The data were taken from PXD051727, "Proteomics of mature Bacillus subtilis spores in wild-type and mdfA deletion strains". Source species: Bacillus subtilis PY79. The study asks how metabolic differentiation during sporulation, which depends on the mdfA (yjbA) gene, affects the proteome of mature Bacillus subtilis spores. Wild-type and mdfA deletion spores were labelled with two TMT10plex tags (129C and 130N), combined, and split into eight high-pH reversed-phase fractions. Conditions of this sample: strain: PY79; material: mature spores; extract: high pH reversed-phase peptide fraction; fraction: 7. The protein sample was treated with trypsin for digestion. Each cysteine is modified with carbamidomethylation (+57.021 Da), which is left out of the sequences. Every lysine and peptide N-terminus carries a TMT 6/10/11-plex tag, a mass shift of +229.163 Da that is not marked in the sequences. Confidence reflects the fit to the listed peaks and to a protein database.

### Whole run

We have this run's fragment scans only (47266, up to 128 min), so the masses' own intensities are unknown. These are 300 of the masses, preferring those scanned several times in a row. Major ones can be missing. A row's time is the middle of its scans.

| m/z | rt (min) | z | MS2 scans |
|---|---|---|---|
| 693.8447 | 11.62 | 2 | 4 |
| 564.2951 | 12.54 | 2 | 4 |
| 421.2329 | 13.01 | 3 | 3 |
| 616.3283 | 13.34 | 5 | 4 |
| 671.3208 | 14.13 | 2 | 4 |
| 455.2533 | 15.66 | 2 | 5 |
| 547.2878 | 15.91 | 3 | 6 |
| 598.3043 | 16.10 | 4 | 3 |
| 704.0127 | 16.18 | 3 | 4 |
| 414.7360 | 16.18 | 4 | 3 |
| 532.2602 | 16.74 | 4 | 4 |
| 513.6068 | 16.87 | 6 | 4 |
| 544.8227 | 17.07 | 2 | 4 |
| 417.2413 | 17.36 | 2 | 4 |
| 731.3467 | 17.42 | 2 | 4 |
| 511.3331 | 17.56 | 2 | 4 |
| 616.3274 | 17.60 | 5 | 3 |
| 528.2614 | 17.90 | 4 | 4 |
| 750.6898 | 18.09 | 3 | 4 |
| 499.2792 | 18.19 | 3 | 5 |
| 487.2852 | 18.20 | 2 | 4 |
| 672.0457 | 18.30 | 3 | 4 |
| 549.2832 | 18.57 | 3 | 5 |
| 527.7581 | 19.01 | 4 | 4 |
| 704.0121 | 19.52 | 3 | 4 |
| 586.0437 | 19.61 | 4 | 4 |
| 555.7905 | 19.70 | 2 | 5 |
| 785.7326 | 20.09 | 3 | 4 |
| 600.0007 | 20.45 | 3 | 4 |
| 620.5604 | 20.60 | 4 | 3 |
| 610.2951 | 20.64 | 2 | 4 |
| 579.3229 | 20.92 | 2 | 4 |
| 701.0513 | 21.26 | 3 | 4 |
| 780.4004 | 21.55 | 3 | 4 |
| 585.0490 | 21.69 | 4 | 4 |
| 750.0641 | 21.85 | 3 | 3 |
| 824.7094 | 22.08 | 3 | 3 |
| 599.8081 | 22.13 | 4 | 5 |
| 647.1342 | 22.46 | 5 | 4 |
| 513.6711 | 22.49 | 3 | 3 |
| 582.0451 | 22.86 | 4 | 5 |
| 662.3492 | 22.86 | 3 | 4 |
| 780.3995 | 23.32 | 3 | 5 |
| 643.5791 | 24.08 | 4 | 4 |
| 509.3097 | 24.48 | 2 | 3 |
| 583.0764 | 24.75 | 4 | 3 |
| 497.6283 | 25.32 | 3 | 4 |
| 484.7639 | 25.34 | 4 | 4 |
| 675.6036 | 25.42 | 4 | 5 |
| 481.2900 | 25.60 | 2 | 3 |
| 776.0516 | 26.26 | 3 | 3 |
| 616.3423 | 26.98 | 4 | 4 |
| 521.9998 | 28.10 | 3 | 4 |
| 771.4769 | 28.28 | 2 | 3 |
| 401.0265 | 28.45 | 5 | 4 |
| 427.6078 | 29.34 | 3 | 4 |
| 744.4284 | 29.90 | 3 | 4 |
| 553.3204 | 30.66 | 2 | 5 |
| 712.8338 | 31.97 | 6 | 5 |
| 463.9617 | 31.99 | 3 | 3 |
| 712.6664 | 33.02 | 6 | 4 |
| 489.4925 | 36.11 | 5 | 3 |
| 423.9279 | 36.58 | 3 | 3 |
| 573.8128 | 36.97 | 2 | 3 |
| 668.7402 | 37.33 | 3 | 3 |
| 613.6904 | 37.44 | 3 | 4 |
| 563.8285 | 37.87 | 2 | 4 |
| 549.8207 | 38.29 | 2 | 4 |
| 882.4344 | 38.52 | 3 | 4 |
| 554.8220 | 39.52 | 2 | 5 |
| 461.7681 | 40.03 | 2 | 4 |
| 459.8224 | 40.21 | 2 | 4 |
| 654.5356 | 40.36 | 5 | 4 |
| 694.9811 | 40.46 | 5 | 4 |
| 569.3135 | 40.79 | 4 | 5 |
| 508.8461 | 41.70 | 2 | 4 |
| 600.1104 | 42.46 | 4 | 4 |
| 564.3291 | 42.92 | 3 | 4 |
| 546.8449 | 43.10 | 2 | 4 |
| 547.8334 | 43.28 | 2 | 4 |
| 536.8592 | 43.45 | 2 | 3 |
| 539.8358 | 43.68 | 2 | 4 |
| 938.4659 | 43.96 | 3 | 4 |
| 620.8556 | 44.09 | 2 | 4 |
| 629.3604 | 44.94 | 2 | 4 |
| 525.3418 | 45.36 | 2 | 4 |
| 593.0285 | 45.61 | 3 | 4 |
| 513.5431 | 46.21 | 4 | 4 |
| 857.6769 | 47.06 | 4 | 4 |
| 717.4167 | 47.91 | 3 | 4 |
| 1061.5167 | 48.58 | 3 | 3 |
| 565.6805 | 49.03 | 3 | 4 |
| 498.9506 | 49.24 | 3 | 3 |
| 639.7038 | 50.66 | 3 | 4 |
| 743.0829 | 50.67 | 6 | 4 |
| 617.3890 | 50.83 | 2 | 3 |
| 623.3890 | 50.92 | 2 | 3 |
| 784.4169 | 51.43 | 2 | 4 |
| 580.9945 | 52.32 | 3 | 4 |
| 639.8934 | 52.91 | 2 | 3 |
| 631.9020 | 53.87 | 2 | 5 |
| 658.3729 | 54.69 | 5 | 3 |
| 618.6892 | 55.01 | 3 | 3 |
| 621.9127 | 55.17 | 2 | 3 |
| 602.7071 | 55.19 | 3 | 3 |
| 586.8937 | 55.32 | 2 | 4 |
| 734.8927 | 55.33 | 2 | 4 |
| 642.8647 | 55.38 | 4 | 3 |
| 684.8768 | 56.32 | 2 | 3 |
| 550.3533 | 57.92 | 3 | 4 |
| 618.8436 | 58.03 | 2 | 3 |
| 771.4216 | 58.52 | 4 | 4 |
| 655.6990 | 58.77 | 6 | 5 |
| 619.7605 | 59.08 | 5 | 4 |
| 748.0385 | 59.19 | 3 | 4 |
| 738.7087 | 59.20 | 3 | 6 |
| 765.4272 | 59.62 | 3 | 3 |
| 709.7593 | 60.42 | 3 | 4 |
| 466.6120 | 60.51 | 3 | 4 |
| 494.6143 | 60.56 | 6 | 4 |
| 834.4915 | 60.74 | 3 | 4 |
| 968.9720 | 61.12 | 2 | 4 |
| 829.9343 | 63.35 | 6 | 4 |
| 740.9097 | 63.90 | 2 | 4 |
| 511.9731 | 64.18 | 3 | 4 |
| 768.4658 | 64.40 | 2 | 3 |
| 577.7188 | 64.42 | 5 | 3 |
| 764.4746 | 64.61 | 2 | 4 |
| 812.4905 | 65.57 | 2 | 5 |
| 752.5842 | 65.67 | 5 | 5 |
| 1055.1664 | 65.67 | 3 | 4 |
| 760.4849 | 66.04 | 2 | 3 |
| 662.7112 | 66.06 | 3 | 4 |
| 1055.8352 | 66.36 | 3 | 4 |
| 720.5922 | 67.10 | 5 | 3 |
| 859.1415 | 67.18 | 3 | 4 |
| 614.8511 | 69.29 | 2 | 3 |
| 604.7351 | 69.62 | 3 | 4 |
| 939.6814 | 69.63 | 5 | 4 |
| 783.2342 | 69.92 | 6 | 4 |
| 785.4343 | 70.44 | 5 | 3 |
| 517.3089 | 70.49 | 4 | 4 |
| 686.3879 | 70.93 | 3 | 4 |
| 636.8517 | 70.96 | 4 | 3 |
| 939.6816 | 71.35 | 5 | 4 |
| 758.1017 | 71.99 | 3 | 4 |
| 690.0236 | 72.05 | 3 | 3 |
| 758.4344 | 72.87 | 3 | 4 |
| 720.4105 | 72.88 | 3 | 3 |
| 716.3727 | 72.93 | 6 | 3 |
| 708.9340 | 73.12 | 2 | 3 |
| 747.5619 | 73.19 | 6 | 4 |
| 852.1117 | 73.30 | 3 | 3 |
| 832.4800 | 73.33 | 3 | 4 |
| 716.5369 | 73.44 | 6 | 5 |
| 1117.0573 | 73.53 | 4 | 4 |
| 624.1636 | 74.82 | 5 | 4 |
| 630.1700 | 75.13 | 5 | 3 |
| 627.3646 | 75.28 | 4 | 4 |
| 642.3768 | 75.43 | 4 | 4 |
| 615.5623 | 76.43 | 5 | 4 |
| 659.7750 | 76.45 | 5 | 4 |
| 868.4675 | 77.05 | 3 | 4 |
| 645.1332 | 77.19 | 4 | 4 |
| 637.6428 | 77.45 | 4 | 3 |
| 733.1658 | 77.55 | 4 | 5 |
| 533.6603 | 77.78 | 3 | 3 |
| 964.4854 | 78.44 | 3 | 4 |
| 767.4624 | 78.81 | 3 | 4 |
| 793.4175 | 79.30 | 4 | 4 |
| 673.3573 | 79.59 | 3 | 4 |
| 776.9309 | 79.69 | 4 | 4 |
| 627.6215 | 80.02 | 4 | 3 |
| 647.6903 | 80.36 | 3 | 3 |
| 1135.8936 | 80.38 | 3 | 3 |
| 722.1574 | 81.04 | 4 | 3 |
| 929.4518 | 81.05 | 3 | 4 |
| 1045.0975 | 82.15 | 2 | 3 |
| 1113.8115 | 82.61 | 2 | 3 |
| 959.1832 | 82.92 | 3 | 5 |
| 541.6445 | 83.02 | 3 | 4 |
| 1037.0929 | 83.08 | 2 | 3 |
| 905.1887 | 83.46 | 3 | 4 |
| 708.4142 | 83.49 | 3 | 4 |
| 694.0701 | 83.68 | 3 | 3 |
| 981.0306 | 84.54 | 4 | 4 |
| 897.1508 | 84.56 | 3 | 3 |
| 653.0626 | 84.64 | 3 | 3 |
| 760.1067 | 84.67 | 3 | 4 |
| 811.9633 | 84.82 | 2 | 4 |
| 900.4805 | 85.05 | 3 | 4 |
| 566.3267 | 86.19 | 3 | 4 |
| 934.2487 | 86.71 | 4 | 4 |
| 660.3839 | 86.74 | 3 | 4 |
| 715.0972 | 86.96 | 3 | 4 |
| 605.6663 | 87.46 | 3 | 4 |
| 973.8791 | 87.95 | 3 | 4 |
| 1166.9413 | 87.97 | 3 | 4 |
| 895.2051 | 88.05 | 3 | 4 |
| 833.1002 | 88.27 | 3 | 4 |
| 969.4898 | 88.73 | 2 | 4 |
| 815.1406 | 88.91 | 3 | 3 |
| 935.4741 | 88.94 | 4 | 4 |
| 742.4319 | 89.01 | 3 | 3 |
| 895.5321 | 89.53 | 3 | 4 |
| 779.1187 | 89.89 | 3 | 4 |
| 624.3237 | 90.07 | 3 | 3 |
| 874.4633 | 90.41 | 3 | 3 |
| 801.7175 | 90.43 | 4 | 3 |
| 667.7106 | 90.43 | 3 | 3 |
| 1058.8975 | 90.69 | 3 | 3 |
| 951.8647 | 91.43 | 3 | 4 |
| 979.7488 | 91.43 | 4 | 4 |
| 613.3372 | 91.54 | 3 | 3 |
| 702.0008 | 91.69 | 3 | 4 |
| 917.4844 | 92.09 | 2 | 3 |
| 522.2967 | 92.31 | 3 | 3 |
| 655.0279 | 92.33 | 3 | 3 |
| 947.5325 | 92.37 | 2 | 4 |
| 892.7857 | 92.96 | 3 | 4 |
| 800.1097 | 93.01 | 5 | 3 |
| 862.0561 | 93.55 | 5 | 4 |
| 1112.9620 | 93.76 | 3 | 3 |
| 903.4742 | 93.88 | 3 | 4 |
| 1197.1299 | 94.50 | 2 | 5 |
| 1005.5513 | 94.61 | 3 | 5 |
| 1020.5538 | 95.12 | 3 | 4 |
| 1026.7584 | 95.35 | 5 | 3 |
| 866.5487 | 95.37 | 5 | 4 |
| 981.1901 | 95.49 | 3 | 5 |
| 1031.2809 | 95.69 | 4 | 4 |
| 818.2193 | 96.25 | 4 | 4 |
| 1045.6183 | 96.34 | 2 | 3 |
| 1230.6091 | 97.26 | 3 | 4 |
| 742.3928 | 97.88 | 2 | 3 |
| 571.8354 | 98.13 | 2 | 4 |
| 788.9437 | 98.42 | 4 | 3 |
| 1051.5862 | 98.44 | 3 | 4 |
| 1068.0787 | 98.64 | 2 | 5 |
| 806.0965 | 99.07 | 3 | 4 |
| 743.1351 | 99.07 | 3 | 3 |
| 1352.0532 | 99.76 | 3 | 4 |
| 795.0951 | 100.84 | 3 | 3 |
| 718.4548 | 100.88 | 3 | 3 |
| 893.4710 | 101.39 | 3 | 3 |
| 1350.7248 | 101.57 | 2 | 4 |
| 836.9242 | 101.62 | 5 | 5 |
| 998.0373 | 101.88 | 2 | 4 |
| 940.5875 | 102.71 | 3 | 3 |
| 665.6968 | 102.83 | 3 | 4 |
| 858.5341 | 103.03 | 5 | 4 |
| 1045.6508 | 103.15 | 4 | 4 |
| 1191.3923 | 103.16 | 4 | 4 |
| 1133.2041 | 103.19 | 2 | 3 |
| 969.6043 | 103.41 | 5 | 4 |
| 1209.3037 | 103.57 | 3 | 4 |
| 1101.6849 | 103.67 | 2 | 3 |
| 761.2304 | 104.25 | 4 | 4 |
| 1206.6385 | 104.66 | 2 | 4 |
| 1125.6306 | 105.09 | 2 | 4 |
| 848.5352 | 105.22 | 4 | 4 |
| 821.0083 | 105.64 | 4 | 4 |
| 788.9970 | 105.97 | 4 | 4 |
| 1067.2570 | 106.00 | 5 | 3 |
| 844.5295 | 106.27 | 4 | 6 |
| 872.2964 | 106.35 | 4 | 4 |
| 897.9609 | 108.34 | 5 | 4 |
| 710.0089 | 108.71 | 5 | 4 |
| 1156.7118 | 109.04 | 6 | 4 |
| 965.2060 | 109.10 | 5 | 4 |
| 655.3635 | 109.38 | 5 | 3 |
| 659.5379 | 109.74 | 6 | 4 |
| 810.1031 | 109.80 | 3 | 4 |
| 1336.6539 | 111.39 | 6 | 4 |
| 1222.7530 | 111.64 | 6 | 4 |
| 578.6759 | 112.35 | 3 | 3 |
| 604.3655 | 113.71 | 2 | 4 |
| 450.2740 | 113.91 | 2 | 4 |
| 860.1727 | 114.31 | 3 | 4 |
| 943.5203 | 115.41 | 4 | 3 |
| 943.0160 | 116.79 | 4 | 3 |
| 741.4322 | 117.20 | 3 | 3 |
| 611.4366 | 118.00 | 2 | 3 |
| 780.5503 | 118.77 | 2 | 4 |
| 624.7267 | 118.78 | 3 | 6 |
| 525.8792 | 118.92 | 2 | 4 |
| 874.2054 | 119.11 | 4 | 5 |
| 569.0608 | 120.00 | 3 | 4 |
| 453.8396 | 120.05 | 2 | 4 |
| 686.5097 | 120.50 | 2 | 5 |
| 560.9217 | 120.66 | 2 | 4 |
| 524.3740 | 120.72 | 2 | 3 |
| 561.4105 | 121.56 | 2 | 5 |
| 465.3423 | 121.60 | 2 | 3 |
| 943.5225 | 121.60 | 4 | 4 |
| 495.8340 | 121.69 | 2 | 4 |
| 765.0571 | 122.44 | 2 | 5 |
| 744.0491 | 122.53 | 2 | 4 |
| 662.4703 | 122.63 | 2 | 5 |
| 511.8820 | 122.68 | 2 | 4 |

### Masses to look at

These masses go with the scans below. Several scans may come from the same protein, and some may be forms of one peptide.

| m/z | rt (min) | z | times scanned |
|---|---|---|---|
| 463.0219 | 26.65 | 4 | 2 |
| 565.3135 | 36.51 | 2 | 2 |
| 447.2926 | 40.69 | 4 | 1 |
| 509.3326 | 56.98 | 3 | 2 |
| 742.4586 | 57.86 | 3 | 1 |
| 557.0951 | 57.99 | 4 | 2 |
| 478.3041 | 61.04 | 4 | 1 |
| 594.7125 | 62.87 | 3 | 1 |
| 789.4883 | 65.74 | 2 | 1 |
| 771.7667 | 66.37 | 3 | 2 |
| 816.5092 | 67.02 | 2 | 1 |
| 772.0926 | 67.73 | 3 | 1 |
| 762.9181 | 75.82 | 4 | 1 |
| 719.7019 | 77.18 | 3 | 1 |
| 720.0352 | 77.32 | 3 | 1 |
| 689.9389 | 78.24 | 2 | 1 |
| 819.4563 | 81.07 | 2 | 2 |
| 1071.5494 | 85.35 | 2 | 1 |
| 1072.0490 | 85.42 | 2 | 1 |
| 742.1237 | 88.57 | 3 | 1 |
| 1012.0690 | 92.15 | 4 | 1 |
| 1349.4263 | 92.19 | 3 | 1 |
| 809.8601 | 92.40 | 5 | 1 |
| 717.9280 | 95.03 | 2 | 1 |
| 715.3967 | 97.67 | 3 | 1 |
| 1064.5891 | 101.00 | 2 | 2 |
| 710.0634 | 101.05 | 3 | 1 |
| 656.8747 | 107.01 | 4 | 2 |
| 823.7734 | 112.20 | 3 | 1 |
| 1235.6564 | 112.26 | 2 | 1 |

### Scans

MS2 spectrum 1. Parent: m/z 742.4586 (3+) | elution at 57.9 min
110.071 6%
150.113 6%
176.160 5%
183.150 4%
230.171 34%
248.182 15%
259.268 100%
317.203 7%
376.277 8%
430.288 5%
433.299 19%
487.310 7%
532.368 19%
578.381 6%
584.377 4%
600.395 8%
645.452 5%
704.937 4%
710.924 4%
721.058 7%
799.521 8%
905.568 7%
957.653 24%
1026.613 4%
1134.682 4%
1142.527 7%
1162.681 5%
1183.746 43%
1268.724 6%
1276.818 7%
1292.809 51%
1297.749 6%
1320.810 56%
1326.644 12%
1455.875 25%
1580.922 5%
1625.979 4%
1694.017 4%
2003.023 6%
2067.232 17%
Top candidate: SIGIKPEHYPIVGK (99%)
From: Flavohemoprotein (hmp, P49852)
Assigned peaks:
376.277 → y1 +K
433.299 → y2 +G
532.368 → y3 +V
645.452 → y4 +I
905.568 → y6 +YP
1268.724 → y9 +PEH
1625.979 → y10 +K
317.203 → b1 +S
430.288 → b2 +I
487.310 → b3 +G
600.395 → b4 +I
957.653 → b5 +K
1183.746 → b7 +PE
1320.810 → b8 +H
1580.922 → b10 +YP
1694.017 → b11 +I
1292.809 → a8
110.071 → immonium H
230.171 → whole tag

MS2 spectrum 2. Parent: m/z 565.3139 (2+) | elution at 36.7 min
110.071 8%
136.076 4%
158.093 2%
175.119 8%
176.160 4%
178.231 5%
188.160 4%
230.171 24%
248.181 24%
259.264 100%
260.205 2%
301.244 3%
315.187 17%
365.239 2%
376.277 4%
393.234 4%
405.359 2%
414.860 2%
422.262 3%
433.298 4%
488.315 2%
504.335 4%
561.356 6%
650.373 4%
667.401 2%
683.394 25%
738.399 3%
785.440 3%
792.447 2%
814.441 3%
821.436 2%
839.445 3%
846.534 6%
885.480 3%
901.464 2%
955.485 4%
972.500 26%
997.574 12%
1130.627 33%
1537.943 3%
Top candidate: YIGSYAAR (90%)
From: Acetate kinase (ackA, P37877)
Assigned peaks:
175.119 → y1 +R
393.234 → b1 +Y
650.373 → b4 +IGS
158.093 → y1-NH3
488.315 → b2-H2O
365.239 → a1
136.076 → immonium Y
230.171 → whole tag

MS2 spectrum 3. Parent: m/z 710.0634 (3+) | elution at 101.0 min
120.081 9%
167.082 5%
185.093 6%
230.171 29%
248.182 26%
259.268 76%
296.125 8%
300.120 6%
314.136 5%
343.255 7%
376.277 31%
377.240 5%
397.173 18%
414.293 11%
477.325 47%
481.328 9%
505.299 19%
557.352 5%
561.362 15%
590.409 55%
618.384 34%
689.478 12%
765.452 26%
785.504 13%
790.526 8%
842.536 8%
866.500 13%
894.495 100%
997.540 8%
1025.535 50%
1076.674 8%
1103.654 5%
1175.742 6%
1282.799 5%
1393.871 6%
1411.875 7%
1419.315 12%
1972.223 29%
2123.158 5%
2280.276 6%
Top candidate: FQLFEMPSETVLTK (99%)
From: Acetate kinase (ackA, P37877)
Assigned peaks:
376.277 → y1 +K
477.325 → y2 +T
590.409 → y3 +L
689.478 → y4 +V
790.526 → y5 +T
1103.654 → y8 +PSE
377.240 → b1 +F
505.299 → b2 +Q
618.384 → b3 +L
765.452 → b4 +F
894.495 → b5 +E
1025.535 → b6 +M
866.500 → a5
997.540 → a6
167.082 → PS-H2O internal
185.093 → PS internal
296.125 → PSE-H2O internal
314.136 → PSE internal
120.081 → immonium F
230.171 → whole tag

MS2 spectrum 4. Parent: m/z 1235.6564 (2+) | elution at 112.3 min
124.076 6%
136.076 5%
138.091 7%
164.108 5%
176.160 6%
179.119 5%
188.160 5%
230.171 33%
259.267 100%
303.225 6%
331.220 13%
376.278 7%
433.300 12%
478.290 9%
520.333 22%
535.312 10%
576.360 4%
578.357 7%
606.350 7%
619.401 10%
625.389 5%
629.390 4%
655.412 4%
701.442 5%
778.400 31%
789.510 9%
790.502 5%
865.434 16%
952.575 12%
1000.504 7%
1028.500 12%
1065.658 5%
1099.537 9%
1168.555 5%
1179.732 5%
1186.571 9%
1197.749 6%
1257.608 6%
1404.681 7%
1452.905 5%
Top candidate: TFGAGDSYASAFIYGLVSGK with an M+1 precursor (99%)
From: 5-dehydro-2-deoxygluconokinase (iolC, P42414)
Assigned peaks:
376.278 → y1 +K
433.300 → y2 +G
520.333 → y3 +S
619.401 → y4 +V
789.510 → y6 +GL
952.575 → y7 +Y
1065.658 → y8 +I
331.220 → b1 +T
478.290 → b2 +F
535.312 → b3 +G
606.350 → b4 +A
778.400 → b6 +GD
865.434 → b7 +S
1028.500 → b8 +Y
1099.537 → b9 +A
1186.571 → b10 +S
1257.608 → b11 +A
1404.681 → b12 +F
1168.555 → b10-H2O
303.225 → a1
578.357 → a4
1000.504 → a8
136.076 → immonium Y
230.171 → whole tag

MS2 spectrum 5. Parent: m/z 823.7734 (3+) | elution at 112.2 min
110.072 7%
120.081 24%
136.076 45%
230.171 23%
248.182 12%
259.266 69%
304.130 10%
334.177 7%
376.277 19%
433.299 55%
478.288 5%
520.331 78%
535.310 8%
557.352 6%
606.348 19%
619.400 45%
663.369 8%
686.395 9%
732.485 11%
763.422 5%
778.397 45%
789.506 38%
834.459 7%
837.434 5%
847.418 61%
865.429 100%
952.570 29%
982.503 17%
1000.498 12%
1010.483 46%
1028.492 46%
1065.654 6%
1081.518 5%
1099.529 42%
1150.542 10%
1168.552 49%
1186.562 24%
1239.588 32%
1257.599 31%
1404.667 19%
Top candidate: TFGAGDSYASAFIYGLVSGK (99%)
From: 5-dehydro-2-deoxygluconokinase (iolC, P42414)
Assigned peaks:
376.277 → y1 +K
433.299 → y2 +G
520.331 → y3 +S
619.400 → y4 +V
732.485 → y5 +L
789.506 → y6 +G
952.570 → y7 +Y
1065.654 → y8 +I
478.288 → b2 +TF
535.310 → b3 +G
606.348 → b4 +A
663.369 → b5 +G
778.397 → b6 +D
865.429 → b7 +S
1028.492 → b8 +Y
1099.529 → b9 +A
1186.562 → b10 +S
1257.599 → b11 +A
1404.667 → b12 +F
847.418 → b7-H2O
1010.483 → b8-H2O
1081.518 → b9-H2O
1168.552 → b10-H2O
1239.588 → b11-H2O
837.434 → a7
1000.498 → a8
334.177 → IYG internal
120.081 → immonium F
136.076 → immonium Y
230.171 → whole tag

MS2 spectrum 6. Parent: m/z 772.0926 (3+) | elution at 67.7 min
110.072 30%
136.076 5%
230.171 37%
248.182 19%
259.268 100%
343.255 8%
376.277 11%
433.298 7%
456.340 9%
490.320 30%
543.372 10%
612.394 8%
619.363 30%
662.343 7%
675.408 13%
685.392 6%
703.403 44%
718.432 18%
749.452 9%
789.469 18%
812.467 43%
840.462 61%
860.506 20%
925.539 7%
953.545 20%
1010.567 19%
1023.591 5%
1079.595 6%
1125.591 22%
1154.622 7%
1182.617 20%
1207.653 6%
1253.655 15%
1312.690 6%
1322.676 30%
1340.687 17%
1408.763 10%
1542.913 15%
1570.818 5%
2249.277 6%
Top candidate: LISCHLGN[Deamidated]GASIAAVEGGK with an M+1 precursor (90%)
From: Acetate kinase (ackA, P37877)
Assigned peaks:
376.277 → y1 +K
433.298 → y2 +G
490.320 → y3 +G
619.363 → y4 +E
718.432 → y5 +V
789.469 → y6 +A
860.506 → y7 +A
343.255 → b1 +L
456.340 → b2 +I
543.372 → b3 +S
703.403 → b4 +C
840.462 → b5 +H
953.545 → b6 +L
1010.567 → b7 +G
1125.591 → b8 +N[Deamidated]
1182.617 → b9 +G
1253.655 → b10 +A
1340.687 → b11 +S
685.392 → b4-H2O
1322.676 → b11-H2O
675.408 → a4
812.467 → a5
1154.622 → a9
1312.690 → a11
110.072 → immonium H
230.171 → whole tag

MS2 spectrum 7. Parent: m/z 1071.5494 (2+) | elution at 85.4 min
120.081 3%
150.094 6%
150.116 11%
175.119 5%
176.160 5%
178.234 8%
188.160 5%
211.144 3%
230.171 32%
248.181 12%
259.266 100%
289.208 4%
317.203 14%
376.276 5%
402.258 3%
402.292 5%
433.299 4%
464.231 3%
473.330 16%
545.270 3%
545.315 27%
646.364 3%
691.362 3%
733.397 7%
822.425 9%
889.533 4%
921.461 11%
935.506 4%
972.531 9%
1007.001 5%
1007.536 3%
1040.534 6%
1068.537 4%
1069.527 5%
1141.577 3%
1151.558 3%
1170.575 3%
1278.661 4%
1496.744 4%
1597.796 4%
Top candidate: SIDTSMGFTPLAGVAMGTR with an M+1 precursor (99%)
From: Acetate kinase (ackA, P37877)
Assigned peaks:
175.119 → y1 +R
464.231 → y4 +MGT
691.362 → y7 +GVA
972.531 → y10 +PLA
317.203 → b1 +S
545.315 → b3 +ID
646.364 → b4 +T
733.397 → b5 +S
921.461 → b7 +MG
1068.537 → b8 +F
1151.558 → b9-H2O
289.208 → a1
402.292 → a2
1040.534 → a8
120.081 → immonium F
230.171 → whole tag

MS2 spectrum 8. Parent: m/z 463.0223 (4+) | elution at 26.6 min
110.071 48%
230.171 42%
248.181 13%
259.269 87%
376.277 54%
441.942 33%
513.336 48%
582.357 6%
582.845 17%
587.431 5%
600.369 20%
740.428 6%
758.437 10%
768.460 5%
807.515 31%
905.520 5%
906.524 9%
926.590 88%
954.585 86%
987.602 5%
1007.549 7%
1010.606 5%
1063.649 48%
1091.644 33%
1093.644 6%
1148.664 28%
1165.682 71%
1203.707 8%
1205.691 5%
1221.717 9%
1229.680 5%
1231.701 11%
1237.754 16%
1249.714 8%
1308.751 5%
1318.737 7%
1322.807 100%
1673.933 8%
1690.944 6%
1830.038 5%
Top candidate: KYGFHGTSHK (99%)
From: Acetate kinase (ackA, P37877)
Assigned peaks:
376.277 → y1 +K
513.336 → y2 +H
600.369 → y3 +S
758.437 → y5 +GT
587.431 → b1 +K
807.515 → b3 +YG
954.585 → b4 +F
1091.644 → b5 +H
1148.664 → b6 +G
1249.714 → b7 +T
582.357 → y3-H2O
740.428 → y5-H2O
1231.701 → b7-H2O
1318.737 → b8-H2O
926.590 → a4
1063.649 → a5
1221.717 → a7
110.071 → immonium H
230.171 → whole tag

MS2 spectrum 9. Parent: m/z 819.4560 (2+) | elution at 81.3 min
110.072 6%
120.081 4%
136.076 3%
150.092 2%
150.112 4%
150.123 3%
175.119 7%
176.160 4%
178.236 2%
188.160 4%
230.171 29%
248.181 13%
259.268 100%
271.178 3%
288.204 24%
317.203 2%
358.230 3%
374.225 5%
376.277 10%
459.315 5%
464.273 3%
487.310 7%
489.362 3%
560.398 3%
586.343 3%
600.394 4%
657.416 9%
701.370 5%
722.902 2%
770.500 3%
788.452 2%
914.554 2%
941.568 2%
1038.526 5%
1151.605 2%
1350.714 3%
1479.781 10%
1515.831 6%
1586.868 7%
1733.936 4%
Top candidate: SGLLGISGFSSDLR (99%)
From: Acetate kinase (ackA, P37877)
Assigned peaks:
175.119 → y1 +R
288.204 → y2 +L
1038.526 → y10
1151.605 → y11 +L
317.203 → b1 +S
374.225 → b2 +G
487.310 → b3 +L
600.394 → b4 +L
657.416 → b5 +G
770.500 → b6 +I
914.554 → b8 +SG
1350.714 → b12
271.178 → y2-NH3
459.315 → a3
120.081 → immonium F
230.171 → whole tag

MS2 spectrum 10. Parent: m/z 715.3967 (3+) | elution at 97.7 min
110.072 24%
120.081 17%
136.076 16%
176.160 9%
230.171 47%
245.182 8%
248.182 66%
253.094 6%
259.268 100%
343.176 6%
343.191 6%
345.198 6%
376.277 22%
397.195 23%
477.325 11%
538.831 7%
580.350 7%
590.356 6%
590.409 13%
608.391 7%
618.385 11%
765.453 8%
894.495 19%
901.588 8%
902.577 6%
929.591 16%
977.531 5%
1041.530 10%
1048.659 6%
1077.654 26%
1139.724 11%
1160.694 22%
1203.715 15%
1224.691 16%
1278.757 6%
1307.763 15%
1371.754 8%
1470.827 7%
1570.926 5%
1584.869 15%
Relative to scan 3, the neutral mass is about 16.00 Da heavier. The peaks in common include scan 3's b3, b4, b5, y1, y2 and y3. Shifted by that mass: scan 3's b6 to 1041.530.
Top candidate: FQLFEM[Oxidation]PSETVLTK (99%)
From: Acetate kinase (ackA, P37877)
Assigned peaks:
376.277 → y1 +K
477.325 → y2 +T
590.409 → y3 +L
618.385 → b3 +FQL
765.453 → b4 +F
894.495 → b5 +E
1041.530 → b6 +M[Oxidation]
977.531 → b6-CH4SO
120.081 → immonium F
230.171 → whole tag

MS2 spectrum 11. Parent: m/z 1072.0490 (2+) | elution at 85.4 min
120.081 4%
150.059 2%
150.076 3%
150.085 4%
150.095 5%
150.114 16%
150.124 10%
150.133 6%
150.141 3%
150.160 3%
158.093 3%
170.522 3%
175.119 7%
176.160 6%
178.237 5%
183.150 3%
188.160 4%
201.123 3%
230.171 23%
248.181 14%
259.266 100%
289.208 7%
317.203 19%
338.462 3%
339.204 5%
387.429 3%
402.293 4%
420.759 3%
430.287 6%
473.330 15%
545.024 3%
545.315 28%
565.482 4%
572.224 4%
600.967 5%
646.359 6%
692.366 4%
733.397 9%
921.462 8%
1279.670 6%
Top candidate: SIDTSMGFTPLAGVAMGTR with an M+2 precursor (85%) or anything else (15%)
From: Acetate kinase (ackA, P37877)
Assigned peaks:
175.119 → y1 +R
317.203 → b1 +S
430.287 → b2 +I
545.315 → b3 +D
646.359 → b4 +T
733.397 → b5 +S
921.462 → b7 +MG
158.093 → y1-NH3
289.208 → a1
402.293 → a2
339.204 → PLAG internal
120.081 → immonium F
230.171 → whole tag

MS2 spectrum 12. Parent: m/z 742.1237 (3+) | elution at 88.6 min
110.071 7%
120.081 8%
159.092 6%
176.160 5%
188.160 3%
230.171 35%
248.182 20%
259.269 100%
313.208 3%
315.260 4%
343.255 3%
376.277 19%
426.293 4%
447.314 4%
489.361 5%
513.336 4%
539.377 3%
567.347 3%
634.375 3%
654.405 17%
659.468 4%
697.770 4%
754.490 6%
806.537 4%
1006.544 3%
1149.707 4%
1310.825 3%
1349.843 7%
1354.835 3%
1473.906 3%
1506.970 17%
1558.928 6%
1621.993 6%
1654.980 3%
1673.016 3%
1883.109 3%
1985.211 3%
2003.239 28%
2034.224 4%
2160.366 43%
Top candidate: M[Oxidation]LLN[Deamidated]KLTEFGIIK (70%) or anything else (30%)
From: Acetate kinase (ackA, P37877), if the peptide is right
Assigned peaks:
376.277 → y1 +K
489.361 → y2 +I
659.468 → y4 +GI
806.537 → y5 +F
1149.707 → y8 +LTE
1506.970 → y9 +K
1621.993 → y10 +N[Deamidated]
426.293 → b2-CH4SO
539.377 → b3-CH4SO
654.405 → b4-CH4SO
1354.835 → b8-CH4SO
1558.928 → b10-CH4SO
120.081 → immonium F
230.171 → whole tag

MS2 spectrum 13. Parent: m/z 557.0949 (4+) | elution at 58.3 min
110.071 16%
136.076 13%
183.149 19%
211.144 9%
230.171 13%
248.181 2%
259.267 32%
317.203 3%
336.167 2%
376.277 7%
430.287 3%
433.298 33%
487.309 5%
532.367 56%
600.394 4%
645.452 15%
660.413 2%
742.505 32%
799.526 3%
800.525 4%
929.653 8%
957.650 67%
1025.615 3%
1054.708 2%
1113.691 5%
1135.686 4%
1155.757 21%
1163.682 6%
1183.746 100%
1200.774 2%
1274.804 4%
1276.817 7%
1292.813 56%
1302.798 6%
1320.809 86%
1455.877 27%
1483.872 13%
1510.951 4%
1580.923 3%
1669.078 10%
The same neutral mass as scan 1, in a different charge state and at about the same time. The peaks in common include scan 1's b5, b7, b8, b10, y1, y2, y3 and y4.
Top candidate: SIGIKPEHYPIVGK (99%)
From: Flavohemoprotein (hmp, P49852)
Assigned peaks:
376.277 → y1 +K
433.298 → y2 +G
532.367 → y3 +V
645.452 → y4 +I
742.505 → y5 +P
317.203 → b1 +S
430.287 → b2 +I
487.309 → b3 +G
600.394 → b4 +I
957.650 → b5 +K
1054.708 → b6 +P
1183.746 → b7 +E
1320.809 → b8 +H
1483.872 → b9 +Y
1580.923 → b10 +P
1302.798 → b8-H2O
929.653 → a5
1155.757 → a7
1292.813 → a8
1455.877 → a9
183.149 → PI-CO internal
211.144 → PI internal
110.071 → immonium H
136.076 → immonium Y
230.171 → whole tag

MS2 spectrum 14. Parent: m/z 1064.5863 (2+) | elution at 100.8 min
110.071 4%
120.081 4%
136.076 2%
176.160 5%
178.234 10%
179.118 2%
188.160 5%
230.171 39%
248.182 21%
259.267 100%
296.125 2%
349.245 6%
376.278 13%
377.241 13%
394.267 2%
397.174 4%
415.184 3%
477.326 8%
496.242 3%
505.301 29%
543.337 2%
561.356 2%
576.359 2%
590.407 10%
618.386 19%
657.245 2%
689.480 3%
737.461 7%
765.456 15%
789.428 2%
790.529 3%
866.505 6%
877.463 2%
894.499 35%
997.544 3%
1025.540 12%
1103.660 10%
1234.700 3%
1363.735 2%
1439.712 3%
The same neutral mass as scan 3, at another charge and at about the same time. The peaks in common include that scan's b5, b6, y1, y2, y3, y4, y5 and y8.
Top candidate: FQLFEMPSETVLTK (99%)
From: Acetate kinase (ackA, P37877)
Assigned peaks:
376.278 → y1 +K
477.326 → y2 +T
590.407 → y3 +L
689.480 → y4 +V
790.529 → y5 +T
1103.660 → y8 +PSE
1234.700 → y9 +M
1363.735 → y10 +E
377.241 → b1 +F
505.301 → b2 +Q
618.386 → b3 +L
765.456 → b4 +F
894.499 → b5 +E
1025.540 → b6 +M
1439.712 → b10
877.463 → b5-NH3
349.245 → a1
737.461 → a4
866.505 → a5
997.544 → a6
415.184 → PSET internal
120.081 → immonium F
230.171 → whole tag

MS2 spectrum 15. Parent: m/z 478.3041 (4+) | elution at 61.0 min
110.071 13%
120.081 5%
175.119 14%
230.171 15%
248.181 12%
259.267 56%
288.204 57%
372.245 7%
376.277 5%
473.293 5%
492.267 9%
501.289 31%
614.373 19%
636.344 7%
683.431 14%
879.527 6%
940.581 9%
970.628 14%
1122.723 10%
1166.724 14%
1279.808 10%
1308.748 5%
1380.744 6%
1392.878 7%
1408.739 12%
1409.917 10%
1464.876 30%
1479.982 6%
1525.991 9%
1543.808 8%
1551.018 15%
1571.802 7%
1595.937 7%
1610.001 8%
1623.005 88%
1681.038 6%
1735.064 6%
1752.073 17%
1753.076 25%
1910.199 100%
Top candidate: AAELLGRPLKDLR (99%)
From: Acetate kinase (ackA, P37877)
Assigned peaks:
175.119 → y1 +R
288.204 → y2 +L
970.628 → y6
1409.917 → y10
1610.001 → y12 +AE
372.245 → b2 +AA
501.289 → b3 +E
614.373 → b4 +L
940.581 → b7 +LGR
1623.005 → b11
1166.724 → y8-NH3
1279.808 → y9-NH3
473.293 → a3
1910.199 → parent
683.431 → PLKD internal
230.171 → whole tag

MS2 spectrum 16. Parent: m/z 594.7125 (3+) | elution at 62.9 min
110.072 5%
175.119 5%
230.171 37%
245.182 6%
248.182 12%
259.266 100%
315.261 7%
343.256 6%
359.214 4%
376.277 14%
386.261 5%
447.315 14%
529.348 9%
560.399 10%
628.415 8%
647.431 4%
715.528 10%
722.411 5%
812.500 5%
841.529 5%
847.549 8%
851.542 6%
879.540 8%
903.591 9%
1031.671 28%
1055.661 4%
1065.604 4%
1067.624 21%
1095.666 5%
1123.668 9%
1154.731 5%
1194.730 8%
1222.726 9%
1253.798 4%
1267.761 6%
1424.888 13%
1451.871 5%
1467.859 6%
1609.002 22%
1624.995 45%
Top candidate: EYKPFVIAK (90%)
From: Flavohemoprotein (hmp, P49852)
Assigned peaks:
376.277 → y1 +K
447.315 → y2 +A
560.399 → y3 +I
903.591 → y6 +PFV
359.214 → b1 +E
879.540 → b3 +YK
1123.668 → b5 +PF
1222.726 → b6 +V
851.542 → a3
1095.666 → a5
1194.730 → a6
230.171 → whole tag

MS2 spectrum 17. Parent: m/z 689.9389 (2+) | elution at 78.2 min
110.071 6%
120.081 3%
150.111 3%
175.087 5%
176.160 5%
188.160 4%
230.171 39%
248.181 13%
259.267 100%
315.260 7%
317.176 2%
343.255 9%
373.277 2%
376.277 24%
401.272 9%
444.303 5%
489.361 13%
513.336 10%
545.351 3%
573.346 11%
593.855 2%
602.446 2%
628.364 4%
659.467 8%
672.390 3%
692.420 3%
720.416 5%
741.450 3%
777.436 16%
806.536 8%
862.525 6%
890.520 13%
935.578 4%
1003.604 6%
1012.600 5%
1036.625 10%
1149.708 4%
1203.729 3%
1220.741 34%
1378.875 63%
Top candidate: LTEFGIIK (99%)
From: Acetate kinase (ackA, P37877)
Assigned peaks:
376.277 → y1 +K
489.361 → y2 +I
602.446 → y3 +I
659.467 → y4 +G
806.536 → y5 +F
935.578 → y6 +E
1036.625 → y7 +T
343.255 → b1 +L
444.303 → b2 +T
573.346 → b3 +E
720.416 → b4 +F
777.436 → b5 +G
890.520 → b6 +I
1003.604 → b7 +I
315.260 → a1
545.351 → a3
692.420 → a4
862.525 → a6
1378.875 → parent
120.081 → immonium F
230.171 → whole tag

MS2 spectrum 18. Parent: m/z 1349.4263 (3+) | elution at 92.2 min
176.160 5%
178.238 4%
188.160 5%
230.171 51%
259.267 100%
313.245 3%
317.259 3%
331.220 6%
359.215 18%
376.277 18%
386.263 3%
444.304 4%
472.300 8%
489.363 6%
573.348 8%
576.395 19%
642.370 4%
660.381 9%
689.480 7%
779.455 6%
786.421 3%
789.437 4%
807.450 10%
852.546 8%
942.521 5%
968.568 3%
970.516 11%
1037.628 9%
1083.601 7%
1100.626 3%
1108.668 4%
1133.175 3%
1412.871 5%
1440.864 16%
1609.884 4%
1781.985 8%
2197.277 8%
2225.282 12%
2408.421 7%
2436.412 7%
Top candidate: EITSFYLKPEDSKPLPEFQAGQYISIK with an M+1 precursor (98%)
From: Flavohemoprotein (hmp, P49852)
Assigned peaks:
376.277 → y1 +K
489.363 → y2 +I
576.395 → y3 +S
689.480 → y4 +I
852.546 → y5 +Y
1037.628 → y7 +GQ
1108.668 → y8 +A
1609.884 → y12
359.215 → b1 +E
472.300 → b2 +I
573.348 → b3 +T
660.381 → b4 +S
807.450 → b5 +F
970.516 → b6 +Y
1083.601 → b7 +L
1440.864 → b8 +K
1781.985 → b11 +PED
2436.412 → b15
642.370 → b4-H2O
789.437 → b5-H2O
331.220 → a1
444.304 → a2
779.455 → a5
942.521 → a6
1412.871 → a8
2408.421 → a15
786.421 → PEDSK internal
230.171 → whole tag

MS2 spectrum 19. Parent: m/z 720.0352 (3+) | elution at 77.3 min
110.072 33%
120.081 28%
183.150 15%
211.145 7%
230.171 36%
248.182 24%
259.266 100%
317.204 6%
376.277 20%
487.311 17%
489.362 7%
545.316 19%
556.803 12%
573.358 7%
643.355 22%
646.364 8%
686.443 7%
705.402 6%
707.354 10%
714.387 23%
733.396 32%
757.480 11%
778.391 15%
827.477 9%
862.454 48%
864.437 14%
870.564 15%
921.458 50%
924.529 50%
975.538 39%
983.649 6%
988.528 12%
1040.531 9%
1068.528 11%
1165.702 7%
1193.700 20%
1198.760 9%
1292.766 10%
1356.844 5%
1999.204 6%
Top candidate: SIDTSMGFTPLAGVAM[Oxidation]GTR with an M+1 precursor (99%)
From: Acetate kinase (ackA, P37877)
Assigned peaks:
707.354 → y7
778.391 → y8 +A
988.528 → y10 +PL
317.204 → b1 +S
545.316 → b3 +ID
646.364 → b4 +T
733.396 → b5 +S
864.437 → b6 +M
921.458 → b7 +G
1068.528 → b8 +F
643.355 → y7-CH4SO
827.477 → y9-CH4SO
924.529 → y10-CH4SO
705.402 → a5
1040.531 → a8
120.081 → immonium F
230.171 → whole tag

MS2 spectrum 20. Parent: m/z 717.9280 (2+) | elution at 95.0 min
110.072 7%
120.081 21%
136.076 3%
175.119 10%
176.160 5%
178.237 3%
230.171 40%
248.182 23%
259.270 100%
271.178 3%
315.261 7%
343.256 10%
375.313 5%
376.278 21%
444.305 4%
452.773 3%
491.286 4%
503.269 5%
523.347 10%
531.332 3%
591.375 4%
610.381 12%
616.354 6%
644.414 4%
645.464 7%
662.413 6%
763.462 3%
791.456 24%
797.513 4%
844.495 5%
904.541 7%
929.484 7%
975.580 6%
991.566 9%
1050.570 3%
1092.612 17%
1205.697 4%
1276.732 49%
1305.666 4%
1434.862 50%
Top candidate: LTFAEIAATLR (99%)
From: Resolvase homolog YneB (yneB, Q45057)
Assigned peaks:
175.119 → y1 +R
531.332 → y5
644.414 → y6 +I
844.495 → y8 +AE
991.566 → y9 +F
1092.612 → y10 +T
343.256 → b1 +L
444.305 → b2 +T
591.375 → b3 +F
662.413 → b4 +A
791.456 → b5 +E
904.541 → b6 +I
975.580 → b7 +A
271.178 → y2-NH3
315.261 → a1
763.462 → a5
1434.862 → parent
120.081 → immonium F
230.171 → whole tag

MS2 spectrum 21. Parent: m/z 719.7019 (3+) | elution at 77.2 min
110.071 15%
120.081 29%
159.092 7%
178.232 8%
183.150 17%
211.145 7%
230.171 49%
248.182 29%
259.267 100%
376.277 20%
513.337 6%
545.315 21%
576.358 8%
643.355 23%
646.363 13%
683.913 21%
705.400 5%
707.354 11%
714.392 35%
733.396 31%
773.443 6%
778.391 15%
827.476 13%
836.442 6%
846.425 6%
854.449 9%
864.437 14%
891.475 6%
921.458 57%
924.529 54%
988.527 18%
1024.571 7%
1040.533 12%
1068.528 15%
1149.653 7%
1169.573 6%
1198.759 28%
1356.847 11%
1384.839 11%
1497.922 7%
Top candidate: SIDTSMGFTPLAGVAM[Oxidation]GTR (99%)
From: Acetate kinase (ackA, P37877)
Assigned peaks:
707.354 → y7
778.391 → y8 +A
891.475 → y9 +L
988.527 → y10 +P
545.315 → b3 +SID
646.363 → b4 +T
733.396 → b5 +S
864.437 → b6 +M
921.458 → b7 +G
1068.528 → b8 +F
1169.573 → b9 +T
643.355 → y7-CH4SO
714.392 → y8-CH4SO
827.476 → y9-CH4SO
924.529 → y10-CH4SO
846.425 → b6-H2O
705.400 → a5
836.442 → a6
1040.533 → a8
120.081 → immonium F
230.171 → whole tag

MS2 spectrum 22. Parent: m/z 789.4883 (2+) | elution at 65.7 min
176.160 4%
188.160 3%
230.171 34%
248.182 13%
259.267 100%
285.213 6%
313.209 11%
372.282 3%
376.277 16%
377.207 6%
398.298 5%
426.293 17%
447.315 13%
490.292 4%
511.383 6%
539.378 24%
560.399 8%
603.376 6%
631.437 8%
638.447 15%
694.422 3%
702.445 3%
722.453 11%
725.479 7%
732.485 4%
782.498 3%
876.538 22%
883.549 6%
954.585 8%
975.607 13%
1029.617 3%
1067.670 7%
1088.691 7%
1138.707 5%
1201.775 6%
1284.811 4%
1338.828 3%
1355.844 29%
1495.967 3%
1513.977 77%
Top candidate: M[Oxidation]LLVSGTALAK (99%)
From: 5-dehydro-2-deoxygluconokinase (iolC, P42414)
Assigned peaks:
376.277 → y1 +K
447.315 → y2 +A
560.399 → y3 +L
631.437 → y4 +A
732.485 → y5 +T
876.538 → y7 +SG
975.607 → y8 +V
1088.691 → y9 +L
1201.775 → y10 +L
377.207 → b1 +M[Oxidation]
490.292 → b2 +L
603.376 → b3 +L
702.445 → b4 +V
426.293 → b2-CH4SO
539.378 → b3-CH4SO
638.447 → b4-CH4SO
725.479 → b5-CH4SO
782.498 → b6-CH4SO
883.549 → b7-CH4SO
954.585 → b8-CH4SO
1067.670 → b9-CH4SO
1138.707 → b10-CH4SO
230.171 → whole tag

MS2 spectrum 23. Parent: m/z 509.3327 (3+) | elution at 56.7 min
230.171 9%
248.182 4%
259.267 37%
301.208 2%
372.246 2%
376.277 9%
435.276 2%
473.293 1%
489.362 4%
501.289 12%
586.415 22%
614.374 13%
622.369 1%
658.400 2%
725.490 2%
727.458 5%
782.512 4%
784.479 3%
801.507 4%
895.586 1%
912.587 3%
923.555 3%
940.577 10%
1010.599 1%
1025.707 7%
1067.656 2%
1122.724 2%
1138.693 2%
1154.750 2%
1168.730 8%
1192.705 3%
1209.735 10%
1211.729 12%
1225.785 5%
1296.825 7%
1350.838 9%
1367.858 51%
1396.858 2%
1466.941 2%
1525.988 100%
Relative to scan 15, the neutral mass is about 384.21 Da lighter. The peaks in common include that scan's b2, b3, b4 and b7. Moved by the same mass: scan 15's y6 to 586.415 (y3 here), y10 to 1025.707 (y7 here), y12 to 1225.785 (y9 here).
Top candidate: AAELLGRPLK (99%)
From: Acetate kinase (ackA, P37877)
Assigned peaks:
376.277 → y1 +K
489.362 → y2 +L
586.415 → y3 +P
1025.707 → y7
1154.750 → y8 +E
1225.785 → y9 +A
301.208 → b1 +A
372.246 → b2 +A
501.289 → b3 +E
614.374 → b4 +L
727.458 → b5 +L
784.479 → b6 +G
940.577 → b7 +R
725.490 → y4-NH3
782.512 → y5-NH3
923.555 → b7-NH3
473.293 → a3
912.587 → a7
1525.988 → parent
230.171 → whole tag

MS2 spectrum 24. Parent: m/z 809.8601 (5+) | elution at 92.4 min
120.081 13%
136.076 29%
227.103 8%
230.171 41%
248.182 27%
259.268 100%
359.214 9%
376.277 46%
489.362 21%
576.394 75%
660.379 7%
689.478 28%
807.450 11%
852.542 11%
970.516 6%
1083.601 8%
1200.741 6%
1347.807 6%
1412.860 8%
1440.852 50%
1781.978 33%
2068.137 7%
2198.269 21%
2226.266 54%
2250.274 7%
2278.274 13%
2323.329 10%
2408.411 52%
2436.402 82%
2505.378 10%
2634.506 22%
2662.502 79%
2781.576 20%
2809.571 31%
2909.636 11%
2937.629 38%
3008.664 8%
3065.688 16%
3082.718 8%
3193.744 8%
Top candidate: EITSFYLKPEDSKPLPEFQAGQYISIK (99%)
From: Flavohemoprotein (hmp, P49852)
Assigned peaks:
376.277 → y1 +K
489.362 → y2 +I
576.394 → y3 +S
689.478 → y4 +I
852.542 → y5 +Y
359.214 → b1 +E
660.379 → b4 +ITS
807.450 → b5 +F
970.516 → b6 +Y
1083.601 → b7 +L
1440.852 → b8 +K
1781.978 → b11 +PED
2226.266 → b13 +SK
2323.329 → b14 +P
2436.402 → b15 +L
2662.502 → b17 +PE
2809.571 → b18 +F
2937.629 → b19 +Q
3008.664 → b20 +A
3065.688 → b21 +G
3193.744 → b22 +Q
1412.860 → a8
2198.269 → a13
2408.411 → a15
2634.506 → a17
2781.576 → a18
2909.636 → a19
227.103 → PE internal
120.081 → immonium F
136.076 → immonium Y
230.171 → whole tag

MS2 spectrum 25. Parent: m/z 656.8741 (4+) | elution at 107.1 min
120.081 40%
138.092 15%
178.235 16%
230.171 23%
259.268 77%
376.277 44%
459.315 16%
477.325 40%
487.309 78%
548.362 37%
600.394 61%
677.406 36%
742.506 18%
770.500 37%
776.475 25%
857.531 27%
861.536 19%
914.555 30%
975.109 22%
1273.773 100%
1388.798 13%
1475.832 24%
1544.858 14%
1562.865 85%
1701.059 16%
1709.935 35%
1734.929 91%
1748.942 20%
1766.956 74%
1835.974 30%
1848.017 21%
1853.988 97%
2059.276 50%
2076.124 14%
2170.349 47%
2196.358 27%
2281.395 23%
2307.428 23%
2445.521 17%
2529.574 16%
Top candidate: SGLLGISGFSSDLRDIVEATK with an M+1 precursor (99%)
From: Acetate kinase (ackA, P37877)
Assigned peaks:
376.277 → y1 +K
477.325 → y2 +T
548.362 → y3 +A
677.406 → y4 +E
776.475 → y5 +V
1273.773 → y9
1388.798 → y10 +D
1475.832 → y11 +S
1562.865 → y12 +S
1709.935 → y13 +F
1766.956 → y14 +G
1853.988 → y15 +S
487.309 → b3 +SGL
600.394 → b4 +L
770.500 → b6 +GI
857.531 → b7 +S
914.555 → b8 +G
1734.929 → b15
1848.017 → b16 +I
2076.124 → b18 +VE
1544.858 → y12-H2O
1748.942 → y14-H2O
1835.974 → y15-H2O
459.315 → a3
742.506 → a6
120.081 → immonium F
230.171 → whole tag

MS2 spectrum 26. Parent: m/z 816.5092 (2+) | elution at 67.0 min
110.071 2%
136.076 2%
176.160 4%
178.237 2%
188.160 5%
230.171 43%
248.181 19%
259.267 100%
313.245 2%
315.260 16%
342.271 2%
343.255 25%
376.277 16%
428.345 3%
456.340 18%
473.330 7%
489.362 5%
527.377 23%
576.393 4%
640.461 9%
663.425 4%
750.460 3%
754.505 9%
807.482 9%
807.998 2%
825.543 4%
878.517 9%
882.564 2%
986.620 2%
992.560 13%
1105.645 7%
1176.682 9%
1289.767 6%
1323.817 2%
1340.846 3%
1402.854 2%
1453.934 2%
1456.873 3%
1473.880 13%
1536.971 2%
Top candidate: IIAINAGSSSLK (99%)
From: Acetate kinase (ackA, P37877)
Assigned peaks:
376.277 → y1 +K
489.362 → y2 +L
576.393 → y3 +S
663.425 → y4 +S
750.460 → y5 +S
807.482 → y6 +G
878.517 → y7 +A
992.560 → y8 +N
1105.645 → y9 +I
1176.682 → y10 +A
1289.767 → y11 +I
343.255 → b1 +I
456.340 → b2 +I
527.377 → b3 +A
640.461 → b4 +I
754.505 → b5 +N
825.543 → b6 +A
882.564 → b7 +G
315.260 → a1
428.345 → a2
807.998 → parent-NH3++
230.171 → whole tag

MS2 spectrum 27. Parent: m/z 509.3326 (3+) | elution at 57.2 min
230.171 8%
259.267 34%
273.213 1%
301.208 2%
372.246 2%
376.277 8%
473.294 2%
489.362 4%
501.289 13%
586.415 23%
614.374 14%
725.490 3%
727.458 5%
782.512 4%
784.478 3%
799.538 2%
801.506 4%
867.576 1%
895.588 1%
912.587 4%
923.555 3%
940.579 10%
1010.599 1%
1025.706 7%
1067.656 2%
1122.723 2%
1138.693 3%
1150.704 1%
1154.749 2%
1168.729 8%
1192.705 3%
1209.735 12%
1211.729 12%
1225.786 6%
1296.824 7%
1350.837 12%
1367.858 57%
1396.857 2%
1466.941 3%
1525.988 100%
Same precursor as scan 23. Recurring here: scan 23's b6, b7, y1, y2, y3, y7, y8 and y9.
Top candidate: AAELLGRPLK (99%)
From: Acetate kinase (ackA, P37877)
Assigned peaks:
376.277 → y1 +K
489.362 → y2 +L
586.415 → y3 +P
799.538 → y5 +GR
1025.706 → y7 +LL
1154.749 → y8 +E
1225.786 → y9 +A
301.208 → b1 +A
372.246 → b2 +A
501.289 → b3 +E
614.374 → b4 +L
727.458 → b5 +L
784.478 → b6 +G
940.579 → b7 +R
725.490 → y4-NH3
782.512 → y5-NH3
895.588 → y6-NH3
923.555 → b7-NH3
273.213 → a1
473.294 → a3
912.587 → a7
1525.988 → parent
230.171 → whole tag

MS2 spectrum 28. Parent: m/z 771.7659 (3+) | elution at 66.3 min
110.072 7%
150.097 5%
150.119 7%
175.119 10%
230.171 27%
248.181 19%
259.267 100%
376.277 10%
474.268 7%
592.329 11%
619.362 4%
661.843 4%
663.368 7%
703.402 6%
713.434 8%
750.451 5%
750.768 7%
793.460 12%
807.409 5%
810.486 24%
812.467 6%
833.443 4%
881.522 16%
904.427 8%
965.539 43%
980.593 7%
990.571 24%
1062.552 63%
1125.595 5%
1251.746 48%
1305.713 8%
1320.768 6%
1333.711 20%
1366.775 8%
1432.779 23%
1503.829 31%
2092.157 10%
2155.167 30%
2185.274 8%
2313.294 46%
Top candidate: LISCHLGN[Deamidated]GASIAAVEGGK (30%) or LISCHLGNGASIAAVEGGK with an M+1 precursor (30%) or anything else (40%)
A deamidated peptide is hard to tell from a heavier isotope of the unmodified one.
From: Acetate kinase (ackA, P37877), if the peptide is right
Assigned peaks for the first candidate:
376.277 → y1 +K
619.362 → y4 +EGG
703.402 → b4
1125.595 → b8
661.843 → b11-H2O++
110.072 → immonium H
230.171 → whole tag

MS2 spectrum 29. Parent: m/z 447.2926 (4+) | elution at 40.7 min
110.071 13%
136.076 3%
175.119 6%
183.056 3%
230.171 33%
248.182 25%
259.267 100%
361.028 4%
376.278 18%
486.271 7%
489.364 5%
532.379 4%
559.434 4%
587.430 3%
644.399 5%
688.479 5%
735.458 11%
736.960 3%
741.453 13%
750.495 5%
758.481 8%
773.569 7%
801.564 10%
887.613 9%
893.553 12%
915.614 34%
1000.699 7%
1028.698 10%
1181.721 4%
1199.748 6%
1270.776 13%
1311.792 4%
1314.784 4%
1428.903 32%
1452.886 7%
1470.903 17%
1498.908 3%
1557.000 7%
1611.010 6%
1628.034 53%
Top candidate: KTLNLPERK (99%)
From: Multidrug-efflux transporter 2 regulator (bltR, P39842)
Assigned peaks:
376.278 → y1 +K
532.379 → y2 +R
758.481 → y4 +PE
1199.748 → y8
587.430 → b1 +K
688.479 → b2 +T
801.564 → b3 +L
915.614 → b4 +N
1028.698 → b5 +L
644.399 → y3-NH3
741.453 → y4-NH3
1181.721 → y8-H2O
559.434 → a1
773.569 → a3
887.613 → a4
1000.699 → a5
230.171 → whole tag

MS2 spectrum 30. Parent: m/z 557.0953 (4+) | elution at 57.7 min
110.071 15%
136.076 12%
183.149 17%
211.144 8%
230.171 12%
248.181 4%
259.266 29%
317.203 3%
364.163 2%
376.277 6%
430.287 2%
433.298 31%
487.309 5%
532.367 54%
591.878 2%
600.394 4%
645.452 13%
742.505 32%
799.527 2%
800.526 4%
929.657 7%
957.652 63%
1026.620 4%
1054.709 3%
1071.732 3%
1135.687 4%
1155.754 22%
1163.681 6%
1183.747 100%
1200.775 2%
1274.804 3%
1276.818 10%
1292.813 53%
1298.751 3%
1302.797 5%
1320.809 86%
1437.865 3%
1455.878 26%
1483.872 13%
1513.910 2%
Same precursor as scan 13. Shared peaks include scan 13's b7, b8, b9, y1, y2, y3, y4 and y5.
Top candidate: SIGIKPEHYPIVGK (99%)
From: Flavohemoprotein (hmp, P49852)
Assigned peaks:
376.277 → y1 +K
433.298 → y2 +G
532.367 → y3 +V
645.452 → y4 +I
742.505 → y5 +P
317.203 → b1 +S
430.287 → b2 +I
487.309 → b3 +G
600.394 → b4 +I
957.652 → b5 +K
1054.709 → b6 +P
1183.747 → b7 +E
1320.809 → b8 +H
1483.872 → b9 +Y
1302.797 → b8-H2O
929.657 → a5
1155.754 → a7
1292.813 → a8
1455.878 → a9
183.149 → PI-CO internal
211.144 → PI internal
364.163 → PEH internal
110.071 → immonium H
136.076 → immonium Y
230.171 → whole tag

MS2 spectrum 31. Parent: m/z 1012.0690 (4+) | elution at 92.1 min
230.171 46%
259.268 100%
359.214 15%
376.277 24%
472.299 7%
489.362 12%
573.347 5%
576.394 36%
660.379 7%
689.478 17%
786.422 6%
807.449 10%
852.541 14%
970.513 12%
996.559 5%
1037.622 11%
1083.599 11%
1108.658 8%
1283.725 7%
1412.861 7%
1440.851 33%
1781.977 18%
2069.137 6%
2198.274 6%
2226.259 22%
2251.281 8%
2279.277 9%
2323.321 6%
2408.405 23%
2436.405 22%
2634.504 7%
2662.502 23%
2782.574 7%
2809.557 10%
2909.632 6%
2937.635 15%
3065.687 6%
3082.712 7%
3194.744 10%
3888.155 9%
The same neutral mass as scan 24, at another charge and at about the same time. Shared peaks include that scan's b18, b19, b21, y1, y2, y3, y4 and y5.
Top candidate: EITSFYLKPEDSKPLPEFQAGQYISIK (99%)
From: Flavohemoprotein (hmp, P49852)
Assigned peaks:
376.277 → y1 +K
489.362 → y2 +I
576.394 → y3 +S
689.478 → y4 +I
852.541 → y5 +Y
1037.622 → y7 +GQ
1108.658 → y8 +A
359.214 → b1 +E
472.299 → b2 +I
573.347 → b3 +T
660.379 → b4 +S
807.449 → b5 +F
970.513 → b6 +Y
1083.599 → b7 +L
1440.851 → b8 +K
1781.977 → b11 +PED
2226.259 → b13 +SK
2323.321 → b14 +P
2436.405 → b15 +L
2662.502 → b17 +PE
2809.557 → b18 +F
2937.635 → b19 +Q
3065.687 → b21 +AG
1412.861 → a8
2198.274 → a13
2408.405 → a15
2634.504 → a17
2909.632 → a19
786.422 → PEDSK internal
230.171 → whole tag

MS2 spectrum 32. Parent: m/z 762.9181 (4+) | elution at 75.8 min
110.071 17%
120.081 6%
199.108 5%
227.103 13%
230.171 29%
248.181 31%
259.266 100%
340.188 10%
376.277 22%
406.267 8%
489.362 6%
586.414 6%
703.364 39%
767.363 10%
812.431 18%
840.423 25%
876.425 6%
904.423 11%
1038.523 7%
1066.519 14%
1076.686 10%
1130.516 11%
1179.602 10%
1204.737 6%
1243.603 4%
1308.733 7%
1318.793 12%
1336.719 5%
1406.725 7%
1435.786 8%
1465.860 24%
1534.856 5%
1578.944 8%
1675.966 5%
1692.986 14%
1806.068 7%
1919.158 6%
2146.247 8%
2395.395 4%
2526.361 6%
Top candidate: M[Oxidation]FQDHPELLNIFNQTNQKK (99%)
From: Flavohemoprotein (hmp, P49852)
Assigned peaks:
376.277 → y1 +K
1076.686 → y5
1204.737 → y6 +Q
1318.793 → y7 +N
1465.860 → y8 +F
1578.944 → y9 +I
1692.986 → y10 +N
1806.068 → y11 +L
1919.158 → y12 +L
767.363 → b4
904.423 → b5 +H
1130.516 → b7 +PE
1243.603 → b8 +L
1675.966 → y10-NH3
703.364 → b4-CH4SO
840.423 → b5-CH4SO
1066.519 → b7-CH4SO
1179.602 → b8-CH4SO
1406.725 → b10-CH4SO
876.425 → a5
340.188 → PEL internal
110.071 → immonium H
120.081 → immonium F
230.171 → whole tag

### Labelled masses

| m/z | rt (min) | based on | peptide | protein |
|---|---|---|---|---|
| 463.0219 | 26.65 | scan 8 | KYGFHGTSHK | ackA |
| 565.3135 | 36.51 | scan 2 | YIGSYAAR | ackA |
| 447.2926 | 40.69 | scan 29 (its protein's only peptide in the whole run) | KTLNLPERK | bltR (rests on one peptide) |
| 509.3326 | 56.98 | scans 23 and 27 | AAELLGRPLK | ackA |
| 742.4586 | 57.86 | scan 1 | SIGIKPEHYPIVGK | hmp |
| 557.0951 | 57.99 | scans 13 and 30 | SIGIKPEHYPIVGK | hmp |
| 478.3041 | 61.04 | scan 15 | AAELLGRPLKDLR | ackA |
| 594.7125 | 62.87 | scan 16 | EYKPFVIAK | hmp |
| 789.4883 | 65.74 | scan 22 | M[Oxidation]LLVSGTALAK | iolC |
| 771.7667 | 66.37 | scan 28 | LISCHLGN[Deamidated]GASIAAVEGGK (only a guess) | ackA, if the peptide is right |
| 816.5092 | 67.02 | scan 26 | IIAINAGSSSLK | ackA |
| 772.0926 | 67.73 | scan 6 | LISCHLGN[Deamidated]GASIAAVEGGK with an M+1 precursor | ackA |
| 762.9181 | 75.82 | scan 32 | M[Oxidation]FQDHPELLNIFNQTNQKK | hmp |
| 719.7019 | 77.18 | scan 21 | SIDTSMGFTPLAGVAM[Oxidation]GTR | ackA |
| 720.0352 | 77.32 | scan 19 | SIDTSMGFTPLAGVAM[Oxidation]GTR with an M+1 precursor | ackA |
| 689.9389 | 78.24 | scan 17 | LTEFGIIK | ackA |
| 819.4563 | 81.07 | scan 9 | SGLLGISGFSSDLR | ackA |
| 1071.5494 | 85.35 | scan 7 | SIDTSMGFTPLAGVAMGTR with an M+1 precursor | ackA |
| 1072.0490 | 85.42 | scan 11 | SIDTSMGFTPLAGVAMGTR with an M+2 precursor | ackA |
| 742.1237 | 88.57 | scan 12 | M[Oxidation]LLN[Deamidated]KLTEFGIIK (uncertain) | ackA, if the peptide is right |
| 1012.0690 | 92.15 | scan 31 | EITSFYLKPEDSKPLPEFQAGQYISIK | hmp |
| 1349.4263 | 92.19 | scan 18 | EITSFYLKPEDSKPLPEFQAGQYISIK with an M+1 precursor | hmp |
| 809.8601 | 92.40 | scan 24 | EITSFYLKPEDSKPLPEFQAGQYISIK | hmp |
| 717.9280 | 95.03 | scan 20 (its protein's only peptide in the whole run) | LTFAEIAATLR | yneB (rests on one peptide) |
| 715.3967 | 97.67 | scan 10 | FQLFEM[Oxidation]PSETVLTK | ackA |
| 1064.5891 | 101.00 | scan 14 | FQLFEMPSETVLTK | ackA |
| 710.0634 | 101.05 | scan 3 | FQLFEMPSETVLTK | ackA |
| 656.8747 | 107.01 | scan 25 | SGLLGISGFSSDLRDIVEATK with an M+1 precursor | ackA |
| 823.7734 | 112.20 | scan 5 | TFGAGDSYASAFIYGLVSGK | iolC |
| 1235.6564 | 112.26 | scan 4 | TFGAGDSYASAFIYGLVSGK with an M+1 precursor | iolC |

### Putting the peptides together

- Scans 1, 13, 16, 18, 24, 30, 31 and 32: 4 peptides of Flavohemoprotein (hmp, P49852). These scans cover residues 32-50, 87-100, 153-161 and 168-194 of its 399 residues.
- Scans 2, 3, 6, 7, 8, 9, 10, 11, 14, 15, 17, 19, 21, 23, 25, 26 and 27: 11 peptides of Acetate kinase (ackA, P37877). These scans cover residues 4-29, 71-78, 174-183, 189-239, 270-290 and 310-317 of its 395 residues. Scans 12 and 28 may belong here too.
- Scans 4, 5 and 22: 2 peptides of 5-dehydro-2-deoxygluconokinase (iolC, P42414). These scans cover residues 140-150 and 266-285 of its 325 residues.